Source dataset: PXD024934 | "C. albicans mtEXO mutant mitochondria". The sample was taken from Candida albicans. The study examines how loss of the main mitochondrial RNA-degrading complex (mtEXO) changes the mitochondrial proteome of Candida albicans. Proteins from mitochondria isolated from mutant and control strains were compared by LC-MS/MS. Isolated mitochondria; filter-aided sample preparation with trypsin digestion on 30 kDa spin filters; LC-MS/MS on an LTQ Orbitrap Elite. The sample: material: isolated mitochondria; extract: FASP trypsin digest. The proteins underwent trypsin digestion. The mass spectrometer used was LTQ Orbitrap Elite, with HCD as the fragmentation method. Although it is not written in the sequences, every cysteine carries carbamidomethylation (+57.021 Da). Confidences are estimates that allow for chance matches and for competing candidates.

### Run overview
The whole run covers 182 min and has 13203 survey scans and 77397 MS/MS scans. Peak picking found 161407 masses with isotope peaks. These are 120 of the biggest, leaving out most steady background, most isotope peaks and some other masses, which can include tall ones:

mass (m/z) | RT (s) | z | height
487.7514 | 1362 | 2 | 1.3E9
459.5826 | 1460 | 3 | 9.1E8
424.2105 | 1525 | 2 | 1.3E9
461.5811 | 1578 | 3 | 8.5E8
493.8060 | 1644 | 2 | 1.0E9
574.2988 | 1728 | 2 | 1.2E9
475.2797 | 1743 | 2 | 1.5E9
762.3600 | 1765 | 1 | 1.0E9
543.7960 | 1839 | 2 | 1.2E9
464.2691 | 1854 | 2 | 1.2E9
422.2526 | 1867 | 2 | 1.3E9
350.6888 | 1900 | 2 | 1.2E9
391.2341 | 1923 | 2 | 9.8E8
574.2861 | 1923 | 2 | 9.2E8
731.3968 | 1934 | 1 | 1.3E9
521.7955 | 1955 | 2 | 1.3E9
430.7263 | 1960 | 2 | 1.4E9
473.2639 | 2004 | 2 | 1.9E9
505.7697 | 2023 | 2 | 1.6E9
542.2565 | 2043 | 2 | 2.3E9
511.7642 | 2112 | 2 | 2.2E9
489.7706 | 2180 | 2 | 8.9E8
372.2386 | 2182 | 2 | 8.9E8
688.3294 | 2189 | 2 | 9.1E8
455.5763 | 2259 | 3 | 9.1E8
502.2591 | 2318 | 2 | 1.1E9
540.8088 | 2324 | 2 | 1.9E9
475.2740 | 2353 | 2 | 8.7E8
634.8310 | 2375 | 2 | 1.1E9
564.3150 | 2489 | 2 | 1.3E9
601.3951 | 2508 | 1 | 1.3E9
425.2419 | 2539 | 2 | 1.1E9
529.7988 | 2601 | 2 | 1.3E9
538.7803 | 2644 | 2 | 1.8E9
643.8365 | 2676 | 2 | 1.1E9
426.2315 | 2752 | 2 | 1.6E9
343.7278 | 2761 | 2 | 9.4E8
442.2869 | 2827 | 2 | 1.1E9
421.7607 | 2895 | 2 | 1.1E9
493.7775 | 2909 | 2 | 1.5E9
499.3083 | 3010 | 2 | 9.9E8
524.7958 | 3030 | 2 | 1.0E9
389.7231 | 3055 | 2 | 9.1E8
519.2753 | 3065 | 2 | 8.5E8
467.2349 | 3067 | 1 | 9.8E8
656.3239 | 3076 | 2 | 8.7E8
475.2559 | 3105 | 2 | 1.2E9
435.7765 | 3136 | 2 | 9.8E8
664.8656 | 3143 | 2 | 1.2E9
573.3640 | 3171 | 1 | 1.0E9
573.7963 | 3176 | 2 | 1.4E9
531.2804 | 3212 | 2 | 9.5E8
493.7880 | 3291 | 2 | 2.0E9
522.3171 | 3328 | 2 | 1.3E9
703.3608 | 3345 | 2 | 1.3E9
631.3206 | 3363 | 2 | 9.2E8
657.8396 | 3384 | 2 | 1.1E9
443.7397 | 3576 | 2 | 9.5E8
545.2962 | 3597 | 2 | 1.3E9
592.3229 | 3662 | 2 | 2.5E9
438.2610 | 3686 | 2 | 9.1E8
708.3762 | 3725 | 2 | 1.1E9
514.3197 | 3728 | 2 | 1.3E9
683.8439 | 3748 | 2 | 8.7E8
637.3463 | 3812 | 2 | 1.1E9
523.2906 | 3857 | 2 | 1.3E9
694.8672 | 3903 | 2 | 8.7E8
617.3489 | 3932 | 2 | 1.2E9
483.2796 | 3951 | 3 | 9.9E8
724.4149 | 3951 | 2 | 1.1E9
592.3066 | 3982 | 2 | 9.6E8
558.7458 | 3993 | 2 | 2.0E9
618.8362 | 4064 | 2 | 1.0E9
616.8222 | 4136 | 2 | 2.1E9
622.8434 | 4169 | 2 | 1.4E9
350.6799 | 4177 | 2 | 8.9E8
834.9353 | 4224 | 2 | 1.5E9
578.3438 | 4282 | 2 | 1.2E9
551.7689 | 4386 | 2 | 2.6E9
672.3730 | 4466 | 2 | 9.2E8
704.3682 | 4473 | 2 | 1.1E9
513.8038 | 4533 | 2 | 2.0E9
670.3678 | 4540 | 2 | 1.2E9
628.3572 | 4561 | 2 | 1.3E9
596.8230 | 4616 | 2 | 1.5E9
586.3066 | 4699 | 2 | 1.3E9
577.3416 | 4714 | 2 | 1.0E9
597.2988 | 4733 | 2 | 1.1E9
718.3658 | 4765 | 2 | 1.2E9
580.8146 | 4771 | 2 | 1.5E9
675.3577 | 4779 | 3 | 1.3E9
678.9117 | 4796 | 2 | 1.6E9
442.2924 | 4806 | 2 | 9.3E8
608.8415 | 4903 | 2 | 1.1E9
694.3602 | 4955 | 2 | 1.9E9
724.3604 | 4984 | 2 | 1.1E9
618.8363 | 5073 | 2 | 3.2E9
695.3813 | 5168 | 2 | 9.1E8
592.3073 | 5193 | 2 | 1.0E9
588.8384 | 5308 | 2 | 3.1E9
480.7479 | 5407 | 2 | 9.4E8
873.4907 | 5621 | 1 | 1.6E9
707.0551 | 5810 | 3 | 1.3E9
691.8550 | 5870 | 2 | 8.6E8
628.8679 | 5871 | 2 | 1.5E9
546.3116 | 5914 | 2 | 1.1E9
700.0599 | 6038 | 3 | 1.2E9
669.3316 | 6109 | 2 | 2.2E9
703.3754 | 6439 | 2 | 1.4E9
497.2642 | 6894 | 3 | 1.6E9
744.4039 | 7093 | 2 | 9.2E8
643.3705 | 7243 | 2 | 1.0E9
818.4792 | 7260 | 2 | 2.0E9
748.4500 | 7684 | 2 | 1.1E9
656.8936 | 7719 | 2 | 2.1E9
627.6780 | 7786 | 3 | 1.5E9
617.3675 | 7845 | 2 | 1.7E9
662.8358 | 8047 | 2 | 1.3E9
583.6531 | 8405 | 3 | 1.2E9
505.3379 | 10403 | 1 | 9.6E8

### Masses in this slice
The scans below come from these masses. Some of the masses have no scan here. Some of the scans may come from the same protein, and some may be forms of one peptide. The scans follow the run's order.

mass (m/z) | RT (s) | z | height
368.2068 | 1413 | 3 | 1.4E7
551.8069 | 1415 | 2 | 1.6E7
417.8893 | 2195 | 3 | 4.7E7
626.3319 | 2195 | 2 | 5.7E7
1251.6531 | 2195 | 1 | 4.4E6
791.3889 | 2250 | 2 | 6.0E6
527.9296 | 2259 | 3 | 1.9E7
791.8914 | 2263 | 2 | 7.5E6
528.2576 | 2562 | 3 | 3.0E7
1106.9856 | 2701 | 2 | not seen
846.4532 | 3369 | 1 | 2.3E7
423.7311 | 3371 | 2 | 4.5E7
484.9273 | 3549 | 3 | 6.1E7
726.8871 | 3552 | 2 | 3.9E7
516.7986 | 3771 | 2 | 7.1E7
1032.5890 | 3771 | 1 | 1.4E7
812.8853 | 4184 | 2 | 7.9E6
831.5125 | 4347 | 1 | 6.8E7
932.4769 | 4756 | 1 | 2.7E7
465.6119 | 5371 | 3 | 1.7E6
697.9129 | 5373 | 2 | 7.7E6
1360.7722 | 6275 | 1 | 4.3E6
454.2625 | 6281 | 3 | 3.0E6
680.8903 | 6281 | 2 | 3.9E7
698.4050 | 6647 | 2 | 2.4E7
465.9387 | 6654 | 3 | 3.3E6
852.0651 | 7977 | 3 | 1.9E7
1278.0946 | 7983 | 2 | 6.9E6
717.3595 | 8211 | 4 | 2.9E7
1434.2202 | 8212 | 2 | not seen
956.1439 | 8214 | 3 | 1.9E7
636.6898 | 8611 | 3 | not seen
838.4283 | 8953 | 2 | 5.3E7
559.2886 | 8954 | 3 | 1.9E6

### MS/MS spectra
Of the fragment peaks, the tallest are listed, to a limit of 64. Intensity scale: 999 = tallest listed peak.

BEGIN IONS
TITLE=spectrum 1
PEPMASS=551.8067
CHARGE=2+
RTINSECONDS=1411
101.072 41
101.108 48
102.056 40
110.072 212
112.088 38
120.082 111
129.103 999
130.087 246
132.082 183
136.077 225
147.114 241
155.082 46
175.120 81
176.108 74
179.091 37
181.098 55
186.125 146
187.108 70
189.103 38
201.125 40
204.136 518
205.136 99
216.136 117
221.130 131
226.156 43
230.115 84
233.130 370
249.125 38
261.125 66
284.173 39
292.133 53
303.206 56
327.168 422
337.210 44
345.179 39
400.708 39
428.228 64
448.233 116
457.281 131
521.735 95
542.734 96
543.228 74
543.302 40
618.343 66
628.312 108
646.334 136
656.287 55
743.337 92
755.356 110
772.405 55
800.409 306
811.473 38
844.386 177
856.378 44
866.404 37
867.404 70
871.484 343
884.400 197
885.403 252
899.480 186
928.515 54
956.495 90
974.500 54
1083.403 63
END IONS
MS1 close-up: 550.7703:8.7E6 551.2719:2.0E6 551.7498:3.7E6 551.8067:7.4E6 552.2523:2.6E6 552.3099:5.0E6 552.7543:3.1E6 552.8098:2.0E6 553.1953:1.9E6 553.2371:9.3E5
Proposed peptide: YQRPTPGVGK
Probability correct: 99%
Could also be: -
From: ATP-dependent RNA helicase DED1 (DED1, Q5A4E2)
Fragment matches: y1-H2O = 129.10 | y2 = 204.14 | a8 = 871.48 | b7 = 800.41 | y1-NH3 = 130.09 | y1 = 147.11 | immonium Y = 136.08 | b8 = 899.48 | y2-H2O = 186.13 | b5 = 646.33 | y5 = 457.28 | b3 = 448.23 | y2 isotope = 205.14 | b9 = 956.50 | y2-NH3 = 187.11 | a5 = 618.34 | y3 = 303.21 | b2 = 292.13 | immonium K = 101.11 | immonium Q = 101.07 | b7 2+ = 400.71 | immonium R-NH3 = 112.09

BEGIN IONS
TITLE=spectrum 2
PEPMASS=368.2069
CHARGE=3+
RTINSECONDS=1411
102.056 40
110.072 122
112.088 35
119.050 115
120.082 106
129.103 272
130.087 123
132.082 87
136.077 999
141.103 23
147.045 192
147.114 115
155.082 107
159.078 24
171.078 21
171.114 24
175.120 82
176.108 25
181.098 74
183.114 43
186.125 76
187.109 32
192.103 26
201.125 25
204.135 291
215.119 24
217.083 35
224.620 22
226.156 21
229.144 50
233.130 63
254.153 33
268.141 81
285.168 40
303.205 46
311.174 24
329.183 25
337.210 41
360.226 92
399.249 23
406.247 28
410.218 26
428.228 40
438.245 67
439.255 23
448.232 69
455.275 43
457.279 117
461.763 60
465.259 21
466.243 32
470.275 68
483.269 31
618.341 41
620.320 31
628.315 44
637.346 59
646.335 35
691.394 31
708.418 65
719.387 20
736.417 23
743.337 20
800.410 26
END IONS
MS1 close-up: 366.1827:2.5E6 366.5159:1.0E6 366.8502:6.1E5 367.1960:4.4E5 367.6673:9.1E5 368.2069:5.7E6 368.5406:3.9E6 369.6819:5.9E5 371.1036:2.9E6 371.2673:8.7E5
The same neutral mass as scan 1, in a different charge state and at about the same time. Shared peaks include scan 1's b3, b5, b7, y1, y2, y3 and y5.
Proposed peptide: YQRPTPGVGK
Probability correct: 99%
Could also be: -
From: ATP-dependent RNA helicase DED1 (DED1, Q5A4E2)
Fragment matches: immonium Y = 136.08 | y2 = 204.14 | y1-H2O = 129.10 | y1-NH3 = 130.09 | y5 = 457.28 | y1 = 147.11 | internal PG = 155.08 | y4 = 360.23 | y2-H2O = 186.13 | b3 = 448.23 | y9 2+ = 470.28 | y9-NH3 2+ = 461.76 | y5 2+ = 229.14 | y3 = 303.21 | a5 = 618.34 | internal QR = 285.17 | b5 = 646.34 | immonium R-NH3 = 112.09 | internal PGV = 254.15 | y2-NH3 = 187.11 | internal QRPT = 483.27 | y8 2+ = 406.25 | b7 = 800.41 | internal PGVG = 311.17 | b3 2+ = 224.62

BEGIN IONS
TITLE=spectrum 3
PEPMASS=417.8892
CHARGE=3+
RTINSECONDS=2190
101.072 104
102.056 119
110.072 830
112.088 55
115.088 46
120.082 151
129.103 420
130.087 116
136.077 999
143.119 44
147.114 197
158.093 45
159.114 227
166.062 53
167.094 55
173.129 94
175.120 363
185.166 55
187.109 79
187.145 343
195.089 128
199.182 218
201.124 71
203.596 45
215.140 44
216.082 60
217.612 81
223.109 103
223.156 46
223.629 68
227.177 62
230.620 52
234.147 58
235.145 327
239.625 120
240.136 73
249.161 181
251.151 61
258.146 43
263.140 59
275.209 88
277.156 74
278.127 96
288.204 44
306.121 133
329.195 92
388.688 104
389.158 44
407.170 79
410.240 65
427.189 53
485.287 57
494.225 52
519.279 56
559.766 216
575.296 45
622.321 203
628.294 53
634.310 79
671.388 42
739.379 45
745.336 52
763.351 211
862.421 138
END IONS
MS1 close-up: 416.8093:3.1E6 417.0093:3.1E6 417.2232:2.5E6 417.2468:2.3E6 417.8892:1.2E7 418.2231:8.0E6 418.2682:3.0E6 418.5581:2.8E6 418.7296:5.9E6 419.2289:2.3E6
Proposed peptide: ILYVEDDEKK
Probability correct: 99%
Could also be: -
From: ATP-dependent RNA helicase DED1 (DED1, Q5A4E2)
Fragment matches: immonium Y = 136.08 | y1-H2O = 129.10 | a2 = 199.18 | y6 = 763.35 | y1 = 147.11 | y7 = 862.42 | immonium E = 102.06 | y1-NH3 = 130.09 | y2 = 275.21 | y5 = 634.31 | b2 = 227.18 | y4 = 519.28 | y6-H2O = 745.34

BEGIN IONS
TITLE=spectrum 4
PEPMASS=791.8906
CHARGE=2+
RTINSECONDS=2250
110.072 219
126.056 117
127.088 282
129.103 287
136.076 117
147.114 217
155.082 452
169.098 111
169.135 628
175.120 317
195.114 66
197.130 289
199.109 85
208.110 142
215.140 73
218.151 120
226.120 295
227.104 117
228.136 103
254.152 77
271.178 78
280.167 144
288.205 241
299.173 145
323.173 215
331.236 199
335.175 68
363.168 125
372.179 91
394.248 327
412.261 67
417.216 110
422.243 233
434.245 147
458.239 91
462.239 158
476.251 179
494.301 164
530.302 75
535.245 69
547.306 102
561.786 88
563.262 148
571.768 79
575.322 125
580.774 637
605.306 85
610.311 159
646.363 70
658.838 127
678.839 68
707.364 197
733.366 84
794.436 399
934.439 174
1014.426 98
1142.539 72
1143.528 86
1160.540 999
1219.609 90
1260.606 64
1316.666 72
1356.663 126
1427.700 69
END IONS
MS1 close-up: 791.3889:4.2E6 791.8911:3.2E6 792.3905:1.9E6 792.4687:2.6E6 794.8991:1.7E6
Proposed peptide: GPAPVPESNGAFSSHK via the M+1 peak
Probability correct: 99%
Could also be: -
From: ATP-dependent RNA helicase DED1 (DED1, Q5A4E2)
Fragment matches: y11 = 1160.54 | y11 2+ = 580.77 | internal PV-CO = 169.14 | b2 = 155.08 | a5 = 394.25 | b3 = 226.12 | internal PV = 197.13 | y1-H2O = 129.10 | a2 = 127.09 | b5 = 422.24 | immonium H = 110.07 | y1 = 147.11 | b4 = 323.17 | y9 = 934.44 | b3-H2O = 208.11 | y13 = 1356.66 | internal GAFS = 363.17 | internal PE = 227.10 | internal PA = 169.10 | y4 = 458.24 | internal PE-CO = 199.11 | y5 = 605.31 | y7 = 733.37 | y11-H2O 2+ = 571.77 | y11-H2O = 1142.54 | y14 = 1427.70 | y13 2+ = 678.84

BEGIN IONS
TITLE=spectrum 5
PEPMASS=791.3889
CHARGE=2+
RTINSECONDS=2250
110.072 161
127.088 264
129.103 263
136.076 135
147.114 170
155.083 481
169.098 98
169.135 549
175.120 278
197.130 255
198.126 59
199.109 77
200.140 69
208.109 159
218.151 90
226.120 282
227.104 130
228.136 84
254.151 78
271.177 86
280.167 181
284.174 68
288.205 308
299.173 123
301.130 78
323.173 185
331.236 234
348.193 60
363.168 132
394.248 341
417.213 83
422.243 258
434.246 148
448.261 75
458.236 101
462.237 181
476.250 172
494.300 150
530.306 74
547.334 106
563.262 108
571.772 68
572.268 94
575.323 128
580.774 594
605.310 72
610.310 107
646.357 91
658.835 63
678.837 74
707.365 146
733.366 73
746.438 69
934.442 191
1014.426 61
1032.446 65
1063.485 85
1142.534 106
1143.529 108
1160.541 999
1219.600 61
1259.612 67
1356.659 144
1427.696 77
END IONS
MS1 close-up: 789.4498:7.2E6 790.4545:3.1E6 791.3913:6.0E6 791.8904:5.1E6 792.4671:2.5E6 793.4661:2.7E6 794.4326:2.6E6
Proposed peptide: GPAPVPESNGAFSSHK
Probability correct: 99%
Could also be: -
From: ATP-dependent RNA helicase DED1 (DED1, Q5A4E2)
Fragment matches: y11 = 1160.54 | y11 2+ = 580.77 | internal PV-CO = 169.14 | b2 = 155.08 | a5 = 394.25 | b3 = 226.12 | a2 = 127.09 | y1-H2O = 129.10 | b5 = 422.24 | internal PV = 197.13 | y9 = 934.44 | b4 = 323.17 | y1 = 147.11 | immonium H = 110.07 | b3-H2O = 208.11 | y13 = 1356.66 | internal GAFS = 363.17 | internal PE = 227.10 | y11-H2O isotope = 1143.53 | y11-H2O = 1142.53 | y4 = 458.24 | internal PA = 169.10 | y11-H2O 2+ isotope = 572.27 | y10 = 1063.49 | internal PE-CO = 199.11 | y14 = 1427.70 | y13 2+ = 678.84 | y7 = 733.37 | y5 = 605.31 | y11-H2O 2+ = 571.77 | y2 = 284.17 | y12 = 1259.61 | a3 = 198.13

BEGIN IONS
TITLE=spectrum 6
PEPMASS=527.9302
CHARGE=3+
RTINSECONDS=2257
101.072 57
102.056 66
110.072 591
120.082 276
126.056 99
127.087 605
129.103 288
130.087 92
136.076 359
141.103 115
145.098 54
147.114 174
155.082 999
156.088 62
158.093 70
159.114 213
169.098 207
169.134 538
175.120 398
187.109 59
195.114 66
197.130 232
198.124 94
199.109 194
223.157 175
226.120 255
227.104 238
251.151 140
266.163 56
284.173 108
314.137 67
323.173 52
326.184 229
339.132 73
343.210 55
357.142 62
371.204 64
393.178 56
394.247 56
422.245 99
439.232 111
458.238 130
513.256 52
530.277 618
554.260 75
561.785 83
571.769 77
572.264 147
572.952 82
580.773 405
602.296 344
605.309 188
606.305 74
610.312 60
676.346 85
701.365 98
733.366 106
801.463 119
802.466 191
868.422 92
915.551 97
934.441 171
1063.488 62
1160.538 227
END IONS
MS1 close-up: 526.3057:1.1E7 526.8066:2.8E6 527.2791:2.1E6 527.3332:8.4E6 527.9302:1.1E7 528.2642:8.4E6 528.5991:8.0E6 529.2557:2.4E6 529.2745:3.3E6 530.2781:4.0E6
Same neutral mass as scan 5, at another charge and at about the same time. Recurring here: scan 5's y2, y4, y5, y7, y9, y10, y11 and y11 2+.
Proposed peptide: GPAPVPESNGAFSSHK
Probability correct: 99%
Could also be: -
From: ATP-dependent RNA helicase DED1 (DED1, Q5A4E2)
Fragment matches: b2 = 155.08 | a2 = 127.09 | immonium H = 110.07 | internal PV-CO = 169.13 | y11 2+ = 580.77 | y1-H2O = 129.10 | immonium F = 120.08 | b3 = 226.12 | internal PE = 227.10 | internal PV = 197.13 | y11 = 1160.54 | internal PA = 169.10 | internal PE-CO = 199.11 | y5 = 605.31 | y1 = 147.11 | y9 = 934.44 | y11-NH3 2+ = 572.26 | y4 = 458.24 | internal PA-CO = 141.10 | y2 = 284.17 | y7 = 733.37 | b5 = 422.25 | a3 = 198.12 | y1-NH3 = 130.09 | y6 = 676.35 | y11-H2O 2+ = 571.77 | internal PES = 314.14 | immonium E = 102.06 | y3 = 371.20 | y10 = 1063.49 | b2 isotope = 156.09 | internal AFSS = 393.18 | y2-H2O = 266.16 | a5 = 394.25 | b4 = 323.17

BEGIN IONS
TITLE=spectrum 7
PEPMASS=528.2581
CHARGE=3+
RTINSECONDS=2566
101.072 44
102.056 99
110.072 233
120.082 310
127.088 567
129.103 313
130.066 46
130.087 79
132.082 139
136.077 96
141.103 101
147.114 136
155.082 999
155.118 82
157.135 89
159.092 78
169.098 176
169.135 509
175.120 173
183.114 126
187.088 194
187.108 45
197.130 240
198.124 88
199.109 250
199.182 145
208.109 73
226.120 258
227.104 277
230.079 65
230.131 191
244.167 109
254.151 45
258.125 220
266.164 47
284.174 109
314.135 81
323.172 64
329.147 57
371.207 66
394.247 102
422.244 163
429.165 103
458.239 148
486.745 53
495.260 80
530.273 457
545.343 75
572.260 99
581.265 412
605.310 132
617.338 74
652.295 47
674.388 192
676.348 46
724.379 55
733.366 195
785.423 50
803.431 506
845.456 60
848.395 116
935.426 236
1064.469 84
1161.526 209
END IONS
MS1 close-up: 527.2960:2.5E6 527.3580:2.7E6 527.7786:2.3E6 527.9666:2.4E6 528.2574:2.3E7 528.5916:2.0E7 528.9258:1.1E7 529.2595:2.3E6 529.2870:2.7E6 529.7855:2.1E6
Relative to scan 6, the neutral mass is about 0.98 Da heavier. Recurring here: scan 6's b5, y1, y2, y3, y4, y5, y6 and y7. Moved by the same mass, divided by the ion's charge: that scan's y9 to 935.43, y10 to 1064.47, y11 to 1161.53, y11 2+ to 581.27.
Proposed peptide: GPAPVPESN(+0.98)GAFSSHK
Probability correct: 99%
Could also be: -
From: ATP-dependent RNA helicase DED1 (DED1, Q5A4E2)
Fragment matches: b2 = 155.08 | a2 = 127.09 | internal PV-CO = 169.14 | y11 2+ = 581.27 | y1-H2O = 129.10 | immonium F = 120.08 | internal PE = 227.10 | b3 = 226.12 | internal PE-CO = 199.11 | internal PV = 197.13 | y9 = 935.43 | immonium H = 110.07 | y11 = 1161.53 | y7 = 733.37 | internal PA = 169.10 | b5 = 422.24 | y4 = 458.24 | y1 = 147.11 | y5 = 605.31 | y8 = 848.40 | y2 = 284.17 | internal PESN(+0.98) = 429.17 | a5 = 394.25 | internal PA-CO = 141.10 | y11-H2O 2+ = 572.26 | immonium E = 102.06 | a3 = 198.12 | y10 = 1064.47 | internal PES = 314.14 | y1-NH3 = 130.09 | b3-H2O = 208.11 | y3 = 371.21 | b4 = 323.17 | y2-H2O = 266.16 | y6 = 676.35

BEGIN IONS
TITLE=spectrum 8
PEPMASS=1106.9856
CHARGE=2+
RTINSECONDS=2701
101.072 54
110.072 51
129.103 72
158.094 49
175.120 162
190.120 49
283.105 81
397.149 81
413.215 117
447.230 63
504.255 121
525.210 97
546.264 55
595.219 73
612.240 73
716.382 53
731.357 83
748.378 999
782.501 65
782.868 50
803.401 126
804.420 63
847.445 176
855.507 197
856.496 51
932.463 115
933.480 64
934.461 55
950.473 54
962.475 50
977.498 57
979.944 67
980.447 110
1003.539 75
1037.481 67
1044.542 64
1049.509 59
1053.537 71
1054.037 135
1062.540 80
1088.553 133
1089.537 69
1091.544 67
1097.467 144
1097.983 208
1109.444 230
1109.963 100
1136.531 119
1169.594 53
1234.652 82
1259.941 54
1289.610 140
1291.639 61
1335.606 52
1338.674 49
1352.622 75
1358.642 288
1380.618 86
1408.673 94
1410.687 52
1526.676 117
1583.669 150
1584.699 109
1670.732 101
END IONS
Proposed peptide: QGGGNQSGSSSESSDVPFGGSQR via the M+1 peak
Probability correct: 98%
Could also be: -
From: ATP-dependent RNA helicase DED1 (DED1, Q5A4E2)
Fragment matches: y7 = 748.38 | precursor-NH3 2+ = 1097.98 | y8 = 847.45 | y1 = 175.12 | precursor-H2O 2+ = 1097.47 | y5 = 504.26 | y11 = 1136.53 | y15 = 1526.68 | y17 = 1670.73 | b6-NH3 = 525.21 | y7-NH3 = 731.36 | b4-NH3 = 283.11 | b5-NH3 = 397.15 | y13 = 1352.62 | b7-NH3 = 612.24 | y4 = 447.23 | y10 = 1049.51 | a1 = 101.07 | y9 = 962.48 | a2 = 158.09

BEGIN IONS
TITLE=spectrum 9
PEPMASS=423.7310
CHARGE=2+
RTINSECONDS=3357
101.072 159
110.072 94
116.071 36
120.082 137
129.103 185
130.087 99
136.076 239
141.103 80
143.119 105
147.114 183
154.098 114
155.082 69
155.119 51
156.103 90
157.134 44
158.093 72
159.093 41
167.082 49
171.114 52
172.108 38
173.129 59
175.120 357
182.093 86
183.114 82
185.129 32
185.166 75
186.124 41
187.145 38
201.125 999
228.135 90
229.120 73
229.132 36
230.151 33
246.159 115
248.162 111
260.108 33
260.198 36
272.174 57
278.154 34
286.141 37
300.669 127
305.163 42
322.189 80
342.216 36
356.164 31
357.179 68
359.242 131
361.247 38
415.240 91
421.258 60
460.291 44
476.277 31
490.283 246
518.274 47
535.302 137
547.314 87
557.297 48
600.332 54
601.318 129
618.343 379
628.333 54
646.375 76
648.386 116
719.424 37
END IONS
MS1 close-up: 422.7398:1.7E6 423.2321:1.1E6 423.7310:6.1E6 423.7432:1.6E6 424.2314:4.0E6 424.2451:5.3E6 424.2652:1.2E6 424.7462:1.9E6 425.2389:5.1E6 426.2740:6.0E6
Proposed peptide: DIQMLAR
Probability correct: 99%
Could also be: -
From: ATP-dependent RNA helicase DED1 (DED1, Q5A4E2)
Fragment matches: a2 = 201.13 | y5 = 618.34 | y1 = 175.12 | y4 = 490.28 | immonium Q = 101.07 | y3 = 359.24 | y5-NH3 = 601.32 | y2 = 246.16 | b2 = 229.12 | y1-NH3 = 158.09 | b3 = 357.18 | internal LA-CO = 157.13 | y2-NH3 = 229.13 | y3-NH3 = 342.22 | internal QM = 260.11 | internal LA = 185.13

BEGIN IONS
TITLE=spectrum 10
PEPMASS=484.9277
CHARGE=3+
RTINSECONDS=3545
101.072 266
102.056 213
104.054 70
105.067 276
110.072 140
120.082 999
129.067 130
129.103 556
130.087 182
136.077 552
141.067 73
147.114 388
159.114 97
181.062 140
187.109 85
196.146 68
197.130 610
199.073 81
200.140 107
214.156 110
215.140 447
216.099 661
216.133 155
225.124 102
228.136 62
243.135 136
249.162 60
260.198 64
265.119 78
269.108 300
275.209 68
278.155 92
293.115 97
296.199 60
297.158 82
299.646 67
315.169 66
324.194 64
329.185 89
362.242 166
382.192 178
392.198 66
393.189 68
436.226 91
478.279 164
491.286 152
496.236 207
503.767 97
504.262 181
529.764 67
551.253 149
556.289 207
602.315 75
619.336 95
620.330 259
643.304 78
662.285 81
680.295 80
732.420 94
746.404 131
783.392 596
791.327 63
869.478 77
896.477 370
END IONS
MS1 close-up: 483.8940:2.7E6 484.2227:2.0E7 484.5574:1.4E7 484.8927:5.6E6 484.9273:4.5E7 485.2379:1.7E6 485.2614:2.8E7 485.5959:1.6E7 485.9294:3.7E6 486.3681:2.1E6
Proposed peptide: ELVSQIYEESKK
Probability correct: 99%
Could also be: -
From: ATP-dependent RNA helicase DED1 (DED1, Q5A4E2)
Fragment matches: y6 = 783.39 | y1-H2O = 129.10 | immonium Y = 136.08 | a2 = 215.14 | y1 = 147.11 | y7 = 896.48 | immonium Q = 101.07 | y5 = 620.33 | a1 = 102.06 | y9 2+ = 556.29 | y1-NH3 = 130.09 | y8-NH3 2+ = 504.26 | y3 = 362.24 | y4 = 491.29 | b2 = 243.14 | b2-H2O = 225.12 | y8-H2O 2+ = 503.77 | internal SQI = 329.19 | internal VSQ-H2O = 297.16 | y5-H2O = 602.32 | y2 = 275.21 | internal VSQ = 315.17 | y6 2+ = 392.20 | b3-H2O = 324.19

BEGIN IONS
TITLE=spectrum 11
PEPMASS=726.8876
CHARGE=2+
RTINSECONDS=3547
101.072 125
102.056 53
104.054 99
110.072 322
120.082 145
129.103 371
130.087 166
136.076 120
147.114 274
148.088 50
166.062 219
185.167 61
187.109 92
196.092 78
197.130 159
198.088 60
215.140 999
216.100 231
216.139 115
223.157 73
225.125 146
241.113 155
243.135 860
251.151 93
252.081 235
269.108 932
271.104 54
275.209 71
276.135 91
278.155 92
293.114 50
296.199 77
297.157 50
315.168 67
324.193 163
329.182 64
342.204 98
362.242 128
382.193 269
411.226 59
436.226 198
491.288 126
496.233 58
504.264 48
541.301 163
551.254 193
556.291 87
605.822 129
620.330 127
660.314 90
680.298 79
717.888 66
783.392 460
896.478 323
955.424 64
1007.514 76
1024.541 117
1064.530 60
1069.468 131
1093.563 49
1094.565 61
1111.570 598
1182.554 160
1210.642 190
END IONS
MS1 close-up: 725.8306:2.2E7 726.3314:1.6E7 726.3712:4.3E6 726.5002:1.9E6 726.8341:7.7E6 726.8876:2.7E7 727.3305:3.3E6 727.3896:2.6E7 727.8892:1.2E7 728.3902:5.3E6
Same neutral mass as scan 10, at another charge and at about the same time. Recurring here: that scan's y1, y2, y3, y4, y5, y6, y7 and y9 2+.
Proposed peptide: ELVSQIYEESKK
Probability correct: 99%
Could also be: -
From: ATP-dependent RNA helicase DED1 (DED1, Q5A4E2)
Fragment matches: a2 = 215.14 | b2 = 243.14 | y9 = 1111.57 | y6 = 783.39 | y1-H2O = 129.10 | y7 = 896.48 | y1 = 147.11 | internal SQ = 216.10 | y10 = 1210.64 | y1-NH3 = 130.09 | b3-H2O = 324.19 | b2-H2O = 225.13 | y10 2+ = 605.82 | y3 = 362.24 | y5 = 620.33 | y4 = 491.29 | immonium Q = 101.07 | immonium Y = 136.08 | y8 = 1024.54 | b3 = 342.20 | internal VS = 187.11 | y9 2+ = 556.29 | y8-NH3 = 1007.51 | y2 = 275.21 | internal VSQ = 315.17 | precursor-H2O 2+ = 717.89 | internal SQI = 329.18 | y9-H2O isotope = 1094.57 | internal SQ-H2O = 198.09 | b4-H2O = 411.23 | a1 = 102.06 | internal VSQ-H2O = 297.16 | internal YE = 293.11 | y9-H2O = 1093.56 | y8-NH3 2+ = 504.26

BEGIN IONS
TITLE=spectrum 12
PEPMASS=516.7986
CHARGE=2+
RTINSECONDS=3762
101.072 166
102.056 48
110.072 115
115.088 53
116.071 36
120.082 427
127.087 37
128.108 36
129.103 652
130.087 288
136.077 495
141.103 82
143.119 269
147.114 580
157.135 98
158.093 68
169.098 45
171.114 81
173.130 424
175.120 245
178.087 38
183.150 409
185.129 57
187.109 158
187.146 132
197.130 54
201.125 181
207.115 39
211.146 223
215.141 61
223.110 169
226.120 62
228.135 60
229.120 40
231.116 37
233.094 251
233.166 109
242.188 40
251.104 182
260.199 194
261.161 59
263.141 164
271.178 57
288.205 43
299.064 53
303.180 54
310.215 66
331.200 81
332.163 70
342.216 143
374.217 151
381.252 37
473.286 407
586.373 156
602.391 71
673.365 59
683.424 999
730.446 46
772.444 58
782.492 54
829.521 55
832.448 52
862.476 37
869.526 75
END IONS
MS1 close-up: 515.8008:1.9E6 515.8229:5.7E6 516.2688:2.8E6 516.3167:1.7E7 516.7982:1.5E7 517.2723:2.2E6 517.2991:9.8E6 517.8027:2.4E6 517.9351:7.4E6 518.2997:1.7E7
Proposed peptide: YSVPIVAAGR
Probability correct: 99%
Could also be: -
From: ATP-dependent RNA helicase DED1 (DED1, Q5A4E2)
Fragment matches: y7 = 683.42 | immonium Y = 136.08 | y5 = 473.29 | b2-H2O = 233.09 | y1 = 175.12 | b2 = 251.10 | a2 = 223.11 | y6 = 586.37 | y4 = 374.22 | y7 2+ = 342.22 | y9 = 869.53 | b3-H2O = 332.16 | y1-NH3 = 158.09 | internal VPI = 310.22 | y3 = 303.18 | y8 = 782.49 | internal PIVA = 381.25

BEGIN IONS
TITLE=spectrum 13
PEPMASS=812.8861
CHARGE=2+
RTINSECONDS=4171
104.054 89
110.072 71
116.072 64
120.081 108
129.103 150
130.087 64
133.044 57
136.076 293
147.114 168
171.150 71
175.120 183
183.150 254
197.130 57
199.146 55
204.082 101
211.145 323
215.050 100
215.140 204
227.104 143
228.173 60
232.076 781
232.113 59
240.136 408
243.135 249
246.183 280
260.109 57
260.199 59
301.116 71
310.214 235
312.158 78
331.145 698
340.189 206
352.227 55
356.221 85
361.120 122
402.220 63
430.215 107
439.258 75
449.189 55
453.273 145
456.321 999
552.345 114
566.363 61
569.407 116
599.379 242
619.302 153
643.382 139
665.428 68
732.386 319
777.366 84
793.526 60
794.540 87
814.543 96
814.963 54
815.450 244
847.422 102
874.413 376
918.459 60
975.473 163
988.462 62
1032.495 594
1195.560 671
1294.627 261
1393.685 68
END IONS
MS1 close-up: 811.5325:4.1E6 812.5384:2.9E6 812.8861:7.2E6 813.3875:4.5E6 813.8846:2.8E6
Proposed peptide: ACVVYGGADIGQQMR
Probability correct: 99%
Could also be: -
From: ATP-dependent RNA helicase DED1 (DED1, Q5A4E2)
Fragment matches: b2 = 232.08 | b3 = 331.15 | y11 = 1195.56 | y10 = 1032.50 | y6 = 732.39 | immonium Y = 136.08 | y12 = 1294.63 | y1 = 175.12 | y9 = 975.47 | y5 = 619.30 | b4 = 430.22 | y7 = 847.42 | a2 = 204.08 | immonium M = 104.05 | y14 2+ = 777.37 | internal GGAD = 301.12 | internal VV-CO = 171.15 | y13 = 1393.69 | a4 = 402.22 | b10-H2O = 988.46 | y8 = 918.46 | internal CV-CO = 232.11 | immonium C(cam) = 133.04 | internal CV = 260.11 | internal VV = 199.15

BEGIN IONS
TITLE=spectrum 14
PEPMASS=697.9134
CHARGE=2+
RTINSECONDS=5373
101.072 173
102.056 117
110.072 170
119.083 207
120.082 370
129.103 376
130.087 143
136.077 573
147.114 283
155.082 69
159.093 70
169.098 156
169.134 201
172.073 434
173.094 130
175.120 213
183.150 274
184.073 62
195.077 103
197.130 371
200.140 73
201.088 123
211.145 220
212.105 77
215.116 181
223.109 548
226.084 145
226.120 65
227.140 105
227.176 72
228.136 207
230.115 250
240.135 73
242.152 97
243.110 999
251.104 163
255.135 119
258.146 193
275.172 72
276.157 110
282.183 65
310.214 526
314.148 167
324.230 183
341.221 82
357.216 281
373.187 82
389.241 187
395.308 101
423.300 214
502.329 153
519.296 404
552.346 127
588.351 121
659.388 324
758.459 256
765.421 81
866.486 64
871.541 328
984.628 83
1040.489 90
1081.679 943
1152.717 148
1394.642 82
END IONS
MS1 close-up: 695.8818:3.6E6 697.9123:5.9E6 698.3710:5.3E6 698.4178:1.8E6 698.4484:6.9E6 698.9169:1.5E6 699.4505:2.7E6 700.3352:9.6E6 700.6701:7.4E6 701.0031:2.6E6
Proposed peptide: NGAAPILVATAVAAR
Probability correct: 99%
Could also be: -
From: ATP-dependent RNA helicase DED1 (DED1, Q5A4E2)
Fragment matches: b3 = 243.11 | y11 = 1081.68 | b2 = 172.07 | y9 = 871.54 | y7 = 659.39 | y8 = 758.46 | internal PILV = 423.30 | y1 = 175.12 | internal PIL = 324.23 | a3 = 215.12 | b4 = 314.15 | y12 = 1152.72 | b3-NH3 = 226.08 | y6 = 588.35 | internal AVA = 242.15 | y10 = 984.63 | internal AAP = 240.14 | internal API = 282.18

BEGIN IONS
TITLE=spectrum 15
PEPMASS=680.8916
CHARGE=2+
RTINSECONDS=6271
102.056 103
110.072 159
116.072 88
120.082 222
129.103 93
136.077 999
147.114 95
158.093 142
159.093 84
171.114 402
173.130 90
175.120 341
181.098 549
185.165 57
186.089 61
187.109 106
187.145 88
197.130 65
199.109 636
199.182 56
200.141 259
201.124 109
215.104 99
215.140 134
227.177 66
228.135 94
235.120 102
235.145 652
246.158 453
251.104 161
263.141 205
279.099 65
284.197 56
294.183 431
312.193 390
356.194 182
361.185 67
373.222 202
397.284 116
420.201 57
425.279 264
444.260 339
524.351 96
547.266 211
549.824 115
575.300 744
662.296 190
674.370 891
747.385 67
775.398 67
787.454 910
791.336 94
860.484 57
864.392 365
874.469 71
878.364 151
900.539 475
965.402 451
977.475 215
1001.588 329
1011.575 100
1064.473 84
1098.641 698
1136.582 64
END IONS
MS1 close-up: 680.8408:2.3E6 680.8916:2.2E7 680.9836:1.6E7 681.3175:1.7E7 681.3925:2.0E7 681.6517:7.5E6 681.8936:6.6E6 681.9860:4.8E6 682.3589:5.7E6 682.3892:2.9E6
Proposed peptide: VYPTILVMAPTR
Probability correct: 99%
Could also be: -
From: ATP-dependent RNA helicase DED1 (DED1, Q5A4E2)
Fragment matches: immonium Y = 136.08 | y7 = 787.45 | y6 = 674.37 | y5 = 575.30 | y10 = 1098.64 | a2 = 235.15 | internal PT = 199.11 | internal PT-H2O = 181.10 | y8 = 900.54 | internal PTI-H2O = 294.18 | internal PT-CO = 171.11 | internal PTI = 312.19 | y1 = 175.12 | y4 = 444.26 | y9 = 1001.59 | internal PTIL = 425.28 | b2 = 263.14 | y3 = 373.22 | y3-NH3 = 356.19 | y1-NH3 = 158.09 | internal TI = 215.14 | y10 2+ = 549.82 | internal PTILV = 524.35 | internal TI-CO = 187.15 | internal IL = 227.18 | internal TI-H2O = 197.13 | internal IL-CO = 199.18
Probably co-isolated: NAPHSLEDIVSSEDWDAR [z=3] - b2 = 186.09 | y2 = 246.16 | y3 = 361.19 | b4 = 420.20 | y4 = 547.27 | y5 = 662.30 | y6 = 791.34 | b8 = 864.39 | y7 = 878.36 | y8 = 965.40 | b9 = 977.48 | y9 = 1064.47

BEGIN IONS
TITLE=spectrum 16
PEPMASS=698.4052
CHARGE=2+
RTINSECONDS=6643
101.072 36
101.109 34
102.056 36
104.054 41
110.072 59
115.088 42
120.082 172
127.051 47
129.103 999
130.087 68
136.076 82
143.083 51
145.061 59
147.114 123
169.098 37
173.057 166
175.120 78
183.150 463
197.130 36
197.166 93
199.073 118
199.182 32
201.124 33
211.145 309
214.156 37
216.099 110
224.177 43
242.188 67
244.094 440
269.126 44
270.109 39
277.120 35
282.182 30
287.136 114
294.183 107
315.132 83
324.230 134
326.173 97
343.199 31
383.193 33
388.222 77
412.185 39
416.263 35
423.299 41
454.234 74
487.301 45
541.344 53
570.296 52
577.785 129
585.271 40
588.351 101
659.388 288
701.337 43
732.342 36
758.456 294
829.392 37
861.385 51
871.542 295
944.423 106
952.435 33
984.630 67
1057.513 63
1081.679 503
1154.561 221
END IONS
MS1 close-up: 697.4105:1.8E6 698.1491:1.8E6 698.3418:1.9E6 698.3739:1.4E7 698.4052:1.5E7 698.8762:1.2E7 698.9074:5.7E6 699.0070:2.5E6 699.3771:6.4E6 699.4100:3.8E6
Against scan 14, this peptide measures about 0.98 Da heavier. Recurring here: that scan's y1, y6, y7, y8, y9, y10 and y11. Moved by the same mass: scan 14's b2 to 173.06, b3 to 244.09, b4 to 315.13.
Proposed peptide: N(+0.98)GAAPILVATAVAAR
Probability correct: 98%
Could also be: -
From: ATP-dependent RNA helicase DED1 (DED1, Q5A4E2)
Fragment matches: y11 = 1081.68 | b3 = 244.09 | y9 = 871.54 | y8 = 758.46 | y7 = 659.39 | b2 = 173.06 | internal PIL = 324.23 | a4 = 287.14 | a3 = 216.10 | y6 = 588.35 | b4 = 315.13 | y1 = 175.12 | y10 = 984.63 | a2 = 145.06 | y11 2+ = 541.34 | y5 = 487.30 | internal PILV = 423.30 | b5 = 412.19 | y4 = 416.26 | internal VATA = 343.20 | internal API = 282.18

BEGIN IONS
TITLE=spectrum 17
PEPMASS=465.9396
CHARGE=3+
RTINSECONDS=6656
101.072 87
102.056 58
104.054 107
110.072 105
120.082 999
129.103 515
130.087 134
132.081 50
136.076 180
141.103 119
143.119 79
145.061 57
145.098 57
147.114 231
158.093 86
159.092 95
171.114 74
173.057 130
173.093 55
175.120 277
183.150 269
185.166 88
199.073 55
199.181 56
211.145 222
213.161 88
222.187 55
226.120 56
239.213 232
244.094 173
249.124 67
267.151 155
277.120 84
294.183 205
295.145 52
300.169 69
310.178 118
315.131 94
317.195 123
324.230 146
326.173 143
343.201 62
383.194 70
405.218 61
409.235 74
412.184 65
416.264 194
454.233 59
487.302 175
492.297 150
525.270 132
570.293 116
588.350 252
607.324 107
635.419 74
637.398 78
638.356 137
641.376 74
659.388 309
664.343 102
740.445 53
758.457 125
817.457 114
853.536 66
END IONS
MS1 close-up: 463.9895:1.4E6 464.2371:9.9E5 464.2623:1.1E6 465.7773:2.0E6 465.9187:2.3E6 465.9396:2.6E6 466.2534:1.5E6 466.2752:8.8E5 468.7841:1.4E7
The same neutral mass as scan 16, at another charge and at about the same time. Recurring here: scan 16's b4, b5, y1, y4, y5, y6, y7 and y8.
Proposed peptide: N(+0.98)GAAPILVATAVAAR
Probability correct: 99%
Could also be: -
From: ATP-dependent RNA helicase DED1 (DED1, Q5A4E2)
Fragment matches: y7 = 659.39 | y1 = 175.12 | y6 = 588.35 | y4 = 416.26 | y5 = 487.30 | b3 = 244.09 | internal PIL = 324.23 | b7 = 638.36 | b6 = 525.27 | b2 = 173.06 | y8 = 758.46 | y3 = 317.20 | b4 = 315.13 | y1-NH3 = 158.09 | y7-H2O = 641.38 | y3-NH3 = 300.17 | y9-H2O = 853.54 | b5 = 412.18 | internal VATA = 343.20 | a2 = 145.06 | y8-H2O = 740.45

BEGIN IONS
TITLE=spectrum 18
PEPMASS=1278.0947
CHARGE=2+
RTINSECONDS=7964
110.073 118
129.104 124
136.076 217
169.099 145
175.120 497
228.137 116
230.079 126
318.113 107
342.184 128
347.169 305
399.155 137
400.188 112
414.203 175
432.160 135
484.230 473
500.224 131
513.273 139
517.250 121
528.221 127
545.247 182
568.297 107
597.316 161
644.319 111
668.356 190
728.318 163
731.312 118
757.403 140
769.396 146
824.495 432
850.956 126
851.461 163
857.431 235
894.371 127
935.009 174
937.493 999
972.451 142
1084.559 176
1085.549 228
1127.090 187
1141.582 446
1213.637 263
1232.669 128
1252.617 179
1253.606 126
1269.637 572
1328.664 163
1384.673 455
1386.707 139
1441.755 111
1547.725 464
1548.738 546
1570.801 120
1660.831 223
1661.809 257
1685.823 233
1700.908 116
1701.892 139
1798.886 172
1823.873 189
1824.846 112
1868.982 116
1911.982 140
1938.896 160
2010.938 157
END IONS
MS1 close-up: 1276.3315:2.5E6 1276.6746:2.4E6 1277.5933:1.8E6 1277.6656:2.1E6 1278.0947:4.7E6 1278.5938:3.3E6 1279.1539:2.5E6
Proposed peptide: MADNLADYLYDQGFPATAIHGDR via the M+1 peak
Probability correct: 99%
Could also be: -
From: ATP-dependent RNA helicase DED1 (DED1, Q5A4E2)
Fragment matches: y9 = 937.49 | y12 = 1269.64 | y14 isotope = 1548.74 | y1 = 175.12 | y4 = 484.23 | y14 = 1547.73 | y13 = 1384.67 | y11 = 1141.58 | y3 = 347.17 | y15 = 1660.83 | immonium Y = 136.08 | y6 = 668.36 | y16 = 1823.87 | b5 = 545.25 | y12-NH3 = 1252.62 | y10 = 1084.56 | internal ADNL = 414.20 | y5 = 597.32 | y17 = 1938.90 | y7 = 769.40 | internal PA = 169.10 | b4 = 432.16 | b8 = 894.37 | b5-NH3 = 528.22 | internal DN = 230.08 | a5 = 517.25 | b7 = 731.31 | immonium H = 110.07 | internal NL = 228.14 | b3 = 318.11

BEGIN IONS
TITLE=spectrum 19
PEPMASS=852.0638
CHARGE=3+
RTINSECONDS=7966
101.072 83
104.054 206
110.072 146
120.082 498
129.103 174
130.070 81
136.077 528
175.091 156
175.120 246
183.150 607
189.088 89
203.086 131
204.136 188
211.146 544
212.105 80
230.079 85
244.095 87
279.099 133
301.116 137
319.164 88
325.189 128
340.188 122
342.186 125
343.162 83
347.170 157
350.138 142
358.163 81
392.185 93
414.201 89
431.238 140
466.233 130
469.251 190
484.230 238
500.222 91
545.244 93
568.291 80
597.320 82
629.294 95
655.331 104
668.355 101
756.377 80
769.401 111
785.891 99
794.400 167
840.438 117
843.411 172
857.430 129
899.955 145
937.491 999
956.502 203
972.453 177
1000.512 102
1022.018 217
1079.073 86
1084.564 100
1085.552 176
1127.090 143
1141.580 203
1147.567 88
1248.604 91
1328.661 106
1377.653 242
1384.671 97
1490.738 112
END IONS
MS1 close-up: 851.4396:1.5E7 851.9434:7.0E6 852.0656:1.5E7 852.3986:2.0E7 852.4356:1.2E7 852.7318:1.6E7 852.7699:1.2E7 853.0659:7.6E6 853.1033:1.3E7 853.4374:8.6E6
Proposed peptide: MADNLADYLYDQGFPATAIHGDR
Probability correct: 99%
Could also be: -
From: ATP-dependent RNA helicase DED1 (DED1, Q5A4E2)
Fragment matches: y9 = 937.49 | immonium Y = 136.08 | immonium F = 120.08 | y1 = 175.12 | y4 = 484.23 | immonium M = 104.05 | y11 = 1141.58 | y9 2+ = 469.25 | y3 = 347.17 | a2 = 175.09 | immonium H = 110.07 | internal ADY = 350.14 | internal ADN = 301.12 | internal DY = 279.10 | b2 = 203.09 | y8 = 840.44 | y7 = 769.40 | y6 = 668.36 | y10 = 1084.56 | y13 = 1384.67 | internal DYL = 392.19 | b5 = 545.24 | internal ADNL = 414.20 | internal DQ = 244.10 | internal DN = 230.08 | internal DNL = 343.16 | immonium Q = 101.07 | y5 = 597.32

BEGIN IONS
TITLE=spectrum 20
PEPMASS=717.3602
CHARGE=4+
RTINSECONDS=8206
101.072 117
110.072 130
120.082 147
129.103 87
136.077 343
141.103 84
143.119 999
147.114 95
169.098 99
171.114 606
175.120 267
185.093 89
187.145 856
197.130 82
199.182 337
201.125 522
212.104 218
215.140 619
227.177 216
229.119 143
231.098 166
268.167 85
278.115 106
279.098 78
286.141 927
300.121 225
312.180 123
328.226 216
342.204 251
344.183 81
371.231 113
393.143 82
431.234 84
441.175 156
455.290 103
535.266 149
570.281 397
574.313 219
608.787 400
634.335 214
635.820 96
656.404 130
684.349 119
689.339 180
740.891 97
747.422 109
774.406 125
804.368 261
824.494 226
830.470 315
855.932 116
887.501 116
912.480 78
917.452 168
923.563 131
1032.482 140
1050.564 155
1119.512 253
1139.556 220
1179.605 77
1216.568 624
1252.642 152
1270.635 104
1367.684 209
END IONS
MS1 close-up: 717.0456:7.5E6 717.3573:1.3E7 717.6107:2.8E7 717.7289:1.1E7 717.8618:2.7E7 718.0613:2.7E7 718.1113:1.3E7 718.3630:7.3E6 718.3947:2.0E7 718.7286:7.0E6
Proposed peptide: GLDIPNVSHVINYDLPSDIDDYVHR
Probability correct: 90%
Could also be: -
From: ATP-dependent RNA helicase DED1 (DED1, Q5A4E2)
Fragment matches: a2 = 143.12 | b3 = 286.14 | y10 = 1216.57 | b2 = 171.11 | y10 2+ = 608.79 | immonium Y = 136.08 | y1 = 175.12 | y6 = 804.37 | y9 = 1119.51 | internal LDI = 342.20 | internal PSD = 300.12 | y4 = 574.31 | internal PNVSHV = 634.34 | y5 = 689.34 | y7 = 917.45 | internal PNVSH = 535.27 | y8 = 1032.48 | immonium H = 110.07 | y2 = 312.18 | internal NYD = 393.14
Probably co-isolated: TLLLTEISTEYLQDDKLR [z=3] - b2 = 215.14 | b3 = 328.23 | y7 = 887.50 | y8 = 1050.56 | y9 = 1179.61 | y11 = 1367.68

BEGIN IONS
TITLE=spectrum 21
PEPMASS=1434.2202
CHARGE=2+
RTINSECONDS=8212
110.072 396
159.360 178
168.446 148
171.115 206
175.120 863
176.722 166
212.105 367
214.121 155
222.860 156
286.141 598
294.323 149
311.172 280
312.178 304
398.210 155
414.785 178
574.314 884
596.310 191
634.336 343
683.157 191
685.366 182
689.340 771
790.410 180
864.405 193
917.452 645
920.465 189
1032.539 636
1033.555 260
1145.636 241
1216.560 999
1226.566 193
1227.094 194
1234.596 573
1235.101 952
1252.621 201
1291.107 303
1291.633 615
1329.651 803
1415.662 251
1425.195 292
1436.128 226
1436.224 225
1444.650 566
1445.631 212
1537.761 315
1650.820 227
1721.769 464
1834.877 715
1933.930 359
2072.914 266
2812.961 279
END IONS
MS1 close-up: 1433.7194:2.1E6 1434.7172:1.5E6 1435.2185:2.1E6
Proposed peptide: GLDIPNVSHVINYDLPSDIDDYVHR via the M+1 peak
Probability correct: 99%
Could also be: -
From: ATP-dependent RNA helicase DED1 (DED1, Q5A4E2)
Fragment matches: y10 = 1216.56 | y21 2+ isotope = 1235.10 | y4 = 574.31 | y1 = 175.12 | y11 = 1329.65 | y5 = 689.34 | y15 = 1834.88 | y7 = 917.45 | b10 = 1032.54 | b3 = 286.14 | y21 2+ = 1234.60 | y12 = 1444.65 | y14 = 1721.77 | immonium H = 110.07 | internal PN = 212.11 | y16 = 1933.93 | internal PNVSHV = 634.34 | b14 = 1537.76 | y2 = 312.18 | precursor-NH3 2+ = 1425.20 | internal PNV = 311.17 | b11 = 1145.64 | b15 = 1650.82 | b2 = 171.12 | internal NV = 214.12

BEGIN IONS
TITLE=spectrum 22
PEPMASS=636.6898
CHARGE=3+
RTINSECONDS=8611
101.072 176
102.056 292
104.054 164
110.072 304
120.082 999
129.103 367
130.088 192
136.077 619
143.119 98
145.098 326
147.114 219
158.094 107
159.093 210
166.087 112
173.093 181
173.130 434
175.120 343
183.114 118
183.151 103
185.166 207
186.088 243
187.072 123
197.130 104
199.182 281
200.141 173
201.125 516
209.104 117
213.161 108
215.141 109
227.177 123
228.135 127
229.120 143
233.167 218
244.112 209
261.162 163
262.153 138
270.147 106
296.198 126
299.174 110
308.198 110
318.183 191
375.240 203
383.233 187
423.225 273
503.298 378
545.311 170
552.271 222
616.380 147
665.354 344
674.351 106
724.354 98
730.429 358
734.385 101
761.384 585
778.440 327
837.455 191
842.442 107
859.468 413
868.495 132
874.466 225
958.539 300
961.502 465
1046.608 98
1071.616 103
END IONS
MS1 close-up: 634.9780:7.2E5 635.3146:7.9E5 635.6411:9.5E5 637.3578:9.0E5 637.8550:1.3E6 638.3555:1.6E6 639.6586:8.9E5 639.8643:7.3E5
Proposed peptide: TAPPLDELLVENIQLSR
Probability correct: 99%
Could also be: -
From: ATP-dependent RNA helicase DED1 (DED1, Q5A4E2)
Fragment matches: y7 = 859.47 | y4 = 503.30 | y6 = 730.43 | internal PPLDEL = 665.35 | y1 = 175.12 | a2 = 145.10 | y8 = 958.54 | immonium E = 102.06 | internal PPLD = 423.23 | internal PPLDE = 552.27 | y3 = 375.24 | b8 = 837.46 | b2 = 173.09 | immonium Q = 101.07 | y5 = 616.38 | y2 = 262.15 | y15 2+ = 868.50 | internal PPL = 308.20 | y1-NH3 = 158.09 | y7-NH3 = 842.44 | b3 = 270.15 | y9 = 1071.62 | b7 = 724.35

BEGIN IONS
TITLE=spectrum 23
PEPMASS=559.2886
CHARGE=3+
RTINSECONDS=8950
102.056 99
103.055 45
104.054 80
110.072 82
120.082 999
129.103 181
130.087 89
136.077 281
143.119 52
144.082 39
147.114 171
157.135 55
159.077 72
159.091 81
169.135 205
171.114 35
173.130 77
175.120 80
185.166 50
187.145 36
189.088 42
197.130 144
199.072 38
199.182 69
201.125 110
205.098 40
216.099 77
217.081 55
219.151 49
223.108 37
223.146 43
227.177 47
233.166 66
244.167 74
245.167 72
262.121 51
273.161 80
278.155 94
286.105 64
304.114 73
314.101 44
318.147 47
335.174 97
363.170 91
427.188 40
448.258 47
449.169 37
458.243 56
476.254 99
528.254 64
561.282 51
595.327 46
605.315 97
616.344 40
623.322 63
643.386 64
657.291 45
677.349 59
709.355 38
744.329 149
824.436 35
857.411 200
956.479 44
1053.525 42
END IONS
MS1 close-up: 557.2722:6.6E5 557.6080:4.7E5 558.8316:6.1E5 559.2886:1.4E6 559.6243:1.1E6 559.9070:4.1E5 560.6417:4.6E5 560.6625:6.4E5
Proposed peptide: TGGFLFPVLSESYMK
Probability correct: 99%
Could also be: -
From: ATP-dependent RNA helicase DED1 (DED1, Q5A4E2)
Fragment matches: immonium F = 120.08 | immonium Y = 136.08 | internal PV-CO = 169.14 | y7 = 857.41 | y1-H2O = 129.10 | y1 = 147.11 | y6 = 744.33 | internal PV = 197.13 | internal LS = 201.13 | immonium E = 102.06 | b5 = 476.25 | b6-H2O = 605.32 | a4 = 335.17 | y2 = 278.16 | b4 = 363.17 | y1-NH3 = 130.09 | immonium M = 104.05 | internal LS-CO = 173.13 | b3 = 216.10 | internal SES = 304.11 | b2 = 159.08 | y4 = 528.25 | internal SES-H2O = 286.11 | b6 = 623.32 | b5-H2O = 458.24 | internal SE = 217.08 | internal GGF = 262.12 | a5 = 448.26 | a6 = 595.33 | y5 = 657.29 | y8 = 956.48 | y9 = 1053.53 | internal SE-CO = 189.09 | internal GF = 205.10 | internal SE-H2O = 199.07

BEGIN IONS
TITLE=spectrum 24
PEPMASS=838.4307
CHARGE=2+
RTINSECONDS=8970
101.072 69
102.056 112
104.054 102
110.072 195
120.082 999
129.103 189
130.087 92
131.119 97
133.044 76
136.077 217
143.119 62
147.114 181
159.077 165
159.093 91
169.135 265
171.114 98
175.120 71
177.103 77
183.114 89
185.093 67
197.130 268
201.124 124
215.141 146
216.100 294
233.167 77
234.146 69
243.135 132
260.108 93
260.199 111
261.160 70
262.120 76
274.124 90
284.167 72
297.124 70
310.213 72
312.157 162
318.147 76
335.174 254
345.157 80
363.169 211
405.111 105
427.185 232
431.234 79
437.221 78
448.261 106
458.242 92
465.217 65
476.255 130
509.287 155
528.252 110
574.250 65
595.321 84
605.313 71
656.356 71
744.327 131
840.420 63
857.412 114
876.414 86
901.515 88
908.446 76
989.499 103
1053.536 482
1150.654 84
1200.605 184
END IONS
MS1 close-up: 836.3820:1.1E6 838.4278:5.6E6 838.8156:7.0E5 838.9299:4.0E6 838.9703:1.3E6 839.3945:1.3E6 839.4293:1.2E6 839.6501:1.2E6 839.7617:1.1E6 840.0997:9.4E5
The same neutral mass as scan 23, in a different charge state and at about the same time. The peaks in common include scan 23's b3, b4, b5, y1, y4, y6, y7 and y9.
Proposed peptide: TGGFLFPVLSESYMK
Probability correct: 99%
Could also be: -
From: ATP-dependent RNA helicase DED1 (DED1, Q5A4E2)
Fragment matches: immonium F = 120.08 | y9 = 1053.54 | b3 = 216.10 | internal PV = 197.13 | internal PV-CO = 169.14 | a4 = 335.17 | immonium Y = 136.08 | b4 = 363.17 | y1-H2O = 129.10 | y10 = 1200.61 | y1 = 147.11 | b2 = 159.08 | y6 = 744.33 | b5 = 476.26 | internal LS = 201.12 | y7 = 857.41 | immonium E = 102.06 | y4 = 528.25 | a5 = 448.26 | immonium M = 104.05 | b5-H2O = 458.24 | y1-NH3 = 130.09 | internal LS-H2O = 183.11 | b4-H2O = 345.16 | internal FL-CO = 233.17 | internal GGF = 262.12 | internal PVL = 310.21 | b6-H2O = 605.31 | internal FL = 261.16

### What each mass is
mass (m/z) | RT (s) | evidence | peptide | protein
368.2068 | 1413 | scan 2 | YQRPTPGVGK | DED1
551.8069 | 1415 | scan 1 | YQRPTPGVGK | DED1
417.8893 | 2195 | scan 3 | ILYVEDDEKK | DED1
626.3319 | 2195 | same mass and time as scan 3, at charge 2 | ILYVEDDEKK | DED1
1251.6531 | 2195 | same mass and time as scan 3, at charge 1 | ILYVEDDEKK | DED1
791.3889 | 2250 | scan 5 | GPAPVPESNGAFSSHK | DED1
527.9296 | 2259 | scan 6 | GPAPVPESNGAFSSHK | DED1
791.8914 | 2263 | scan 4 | GPAPVPESNGAFSSHK via the M+1 peak | DED1
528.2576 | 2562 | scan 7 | GPAPVPESN(+0.98)GAFSSHK | DED1
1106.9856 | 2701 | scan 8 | QGGGNQSGSSSESSDVPFGGSQR via the M+1 peak | DED1
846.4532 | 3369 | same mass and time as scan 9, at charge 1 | DIQMLAR | DED1
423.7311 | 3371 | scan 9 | DIQMLAR | DED1
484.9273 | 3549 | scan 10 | ELVSQIYEESKK | DED1
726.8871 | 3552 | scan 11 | ELVSQIYEESKK | DED1
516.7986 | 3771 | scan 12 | YSVPIVAAGR | DED1
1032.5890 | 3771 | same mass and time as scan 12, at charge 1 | YSVPIVAAGR | DED1
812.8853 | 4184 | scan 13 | ACVVYGGADIGQQMR | DED1
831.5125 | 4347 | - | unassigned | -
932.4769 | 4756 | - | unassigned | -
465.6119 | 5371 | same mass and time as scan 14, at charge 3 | NGAAPILVATAVAAR | DED1
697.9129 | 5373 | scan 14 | NGAAPILVATAVAAR | DED1
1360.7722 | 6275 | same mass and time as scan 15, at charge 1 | VYPTILVMAPTR | DED1
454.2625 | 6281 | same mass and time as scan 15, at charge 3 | VYPTILVMAPTR | DED1
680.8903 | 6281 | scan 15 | VYPTILVMAPTR | DED1
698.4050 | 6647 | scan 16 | N(+0.98)GAAPILVATAVAAR | DED1
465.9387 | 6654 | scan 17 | N(+0.98)GAAPILVATAVAAR | DED1
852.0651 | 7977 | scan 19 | MADNLADYLYDQGFPATAIHGDR | DED1
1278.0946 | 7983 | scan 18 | MADNLADYLYDQGFPATAIHGDR via the M+1 peak | DED1
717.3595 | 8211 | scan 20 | GLDIPNVSHVINYDLPSDIDDYVHR | DED1
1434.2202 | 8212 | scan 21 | GLDIPNVSHVINYDLPSDIDDYVHR via the M+1 peak | DED1
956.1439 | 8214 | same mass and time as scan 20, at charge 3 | GLDIPNVSHVINYDLPSDIDDYVHR | DED1
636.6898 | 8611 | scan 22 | TAPPLDELLVENIQLSR | DED1
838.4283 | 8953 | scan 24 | TGGFLFPVLSESYMK | DED1
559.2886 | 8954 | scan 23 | TGGFLFPVLSESYMK | DED1

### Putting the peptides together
- Scans 1, 2, 3, 4, 5, 6, 7, 8, 9, 10, 11, 12, 13, 14, 15, 16, 17, 18, 19, 20, 21, 22, 23 and 24: 14 peptides of ATP-dependent RNA helicase DED1 (DED1, Q5A4E2). These scans cover residues 42-64, 122-131, 189-205, 215-224, 237-291, 300-314, 391-397, 422-431, 455-477 and 491-530 of its 672 residues.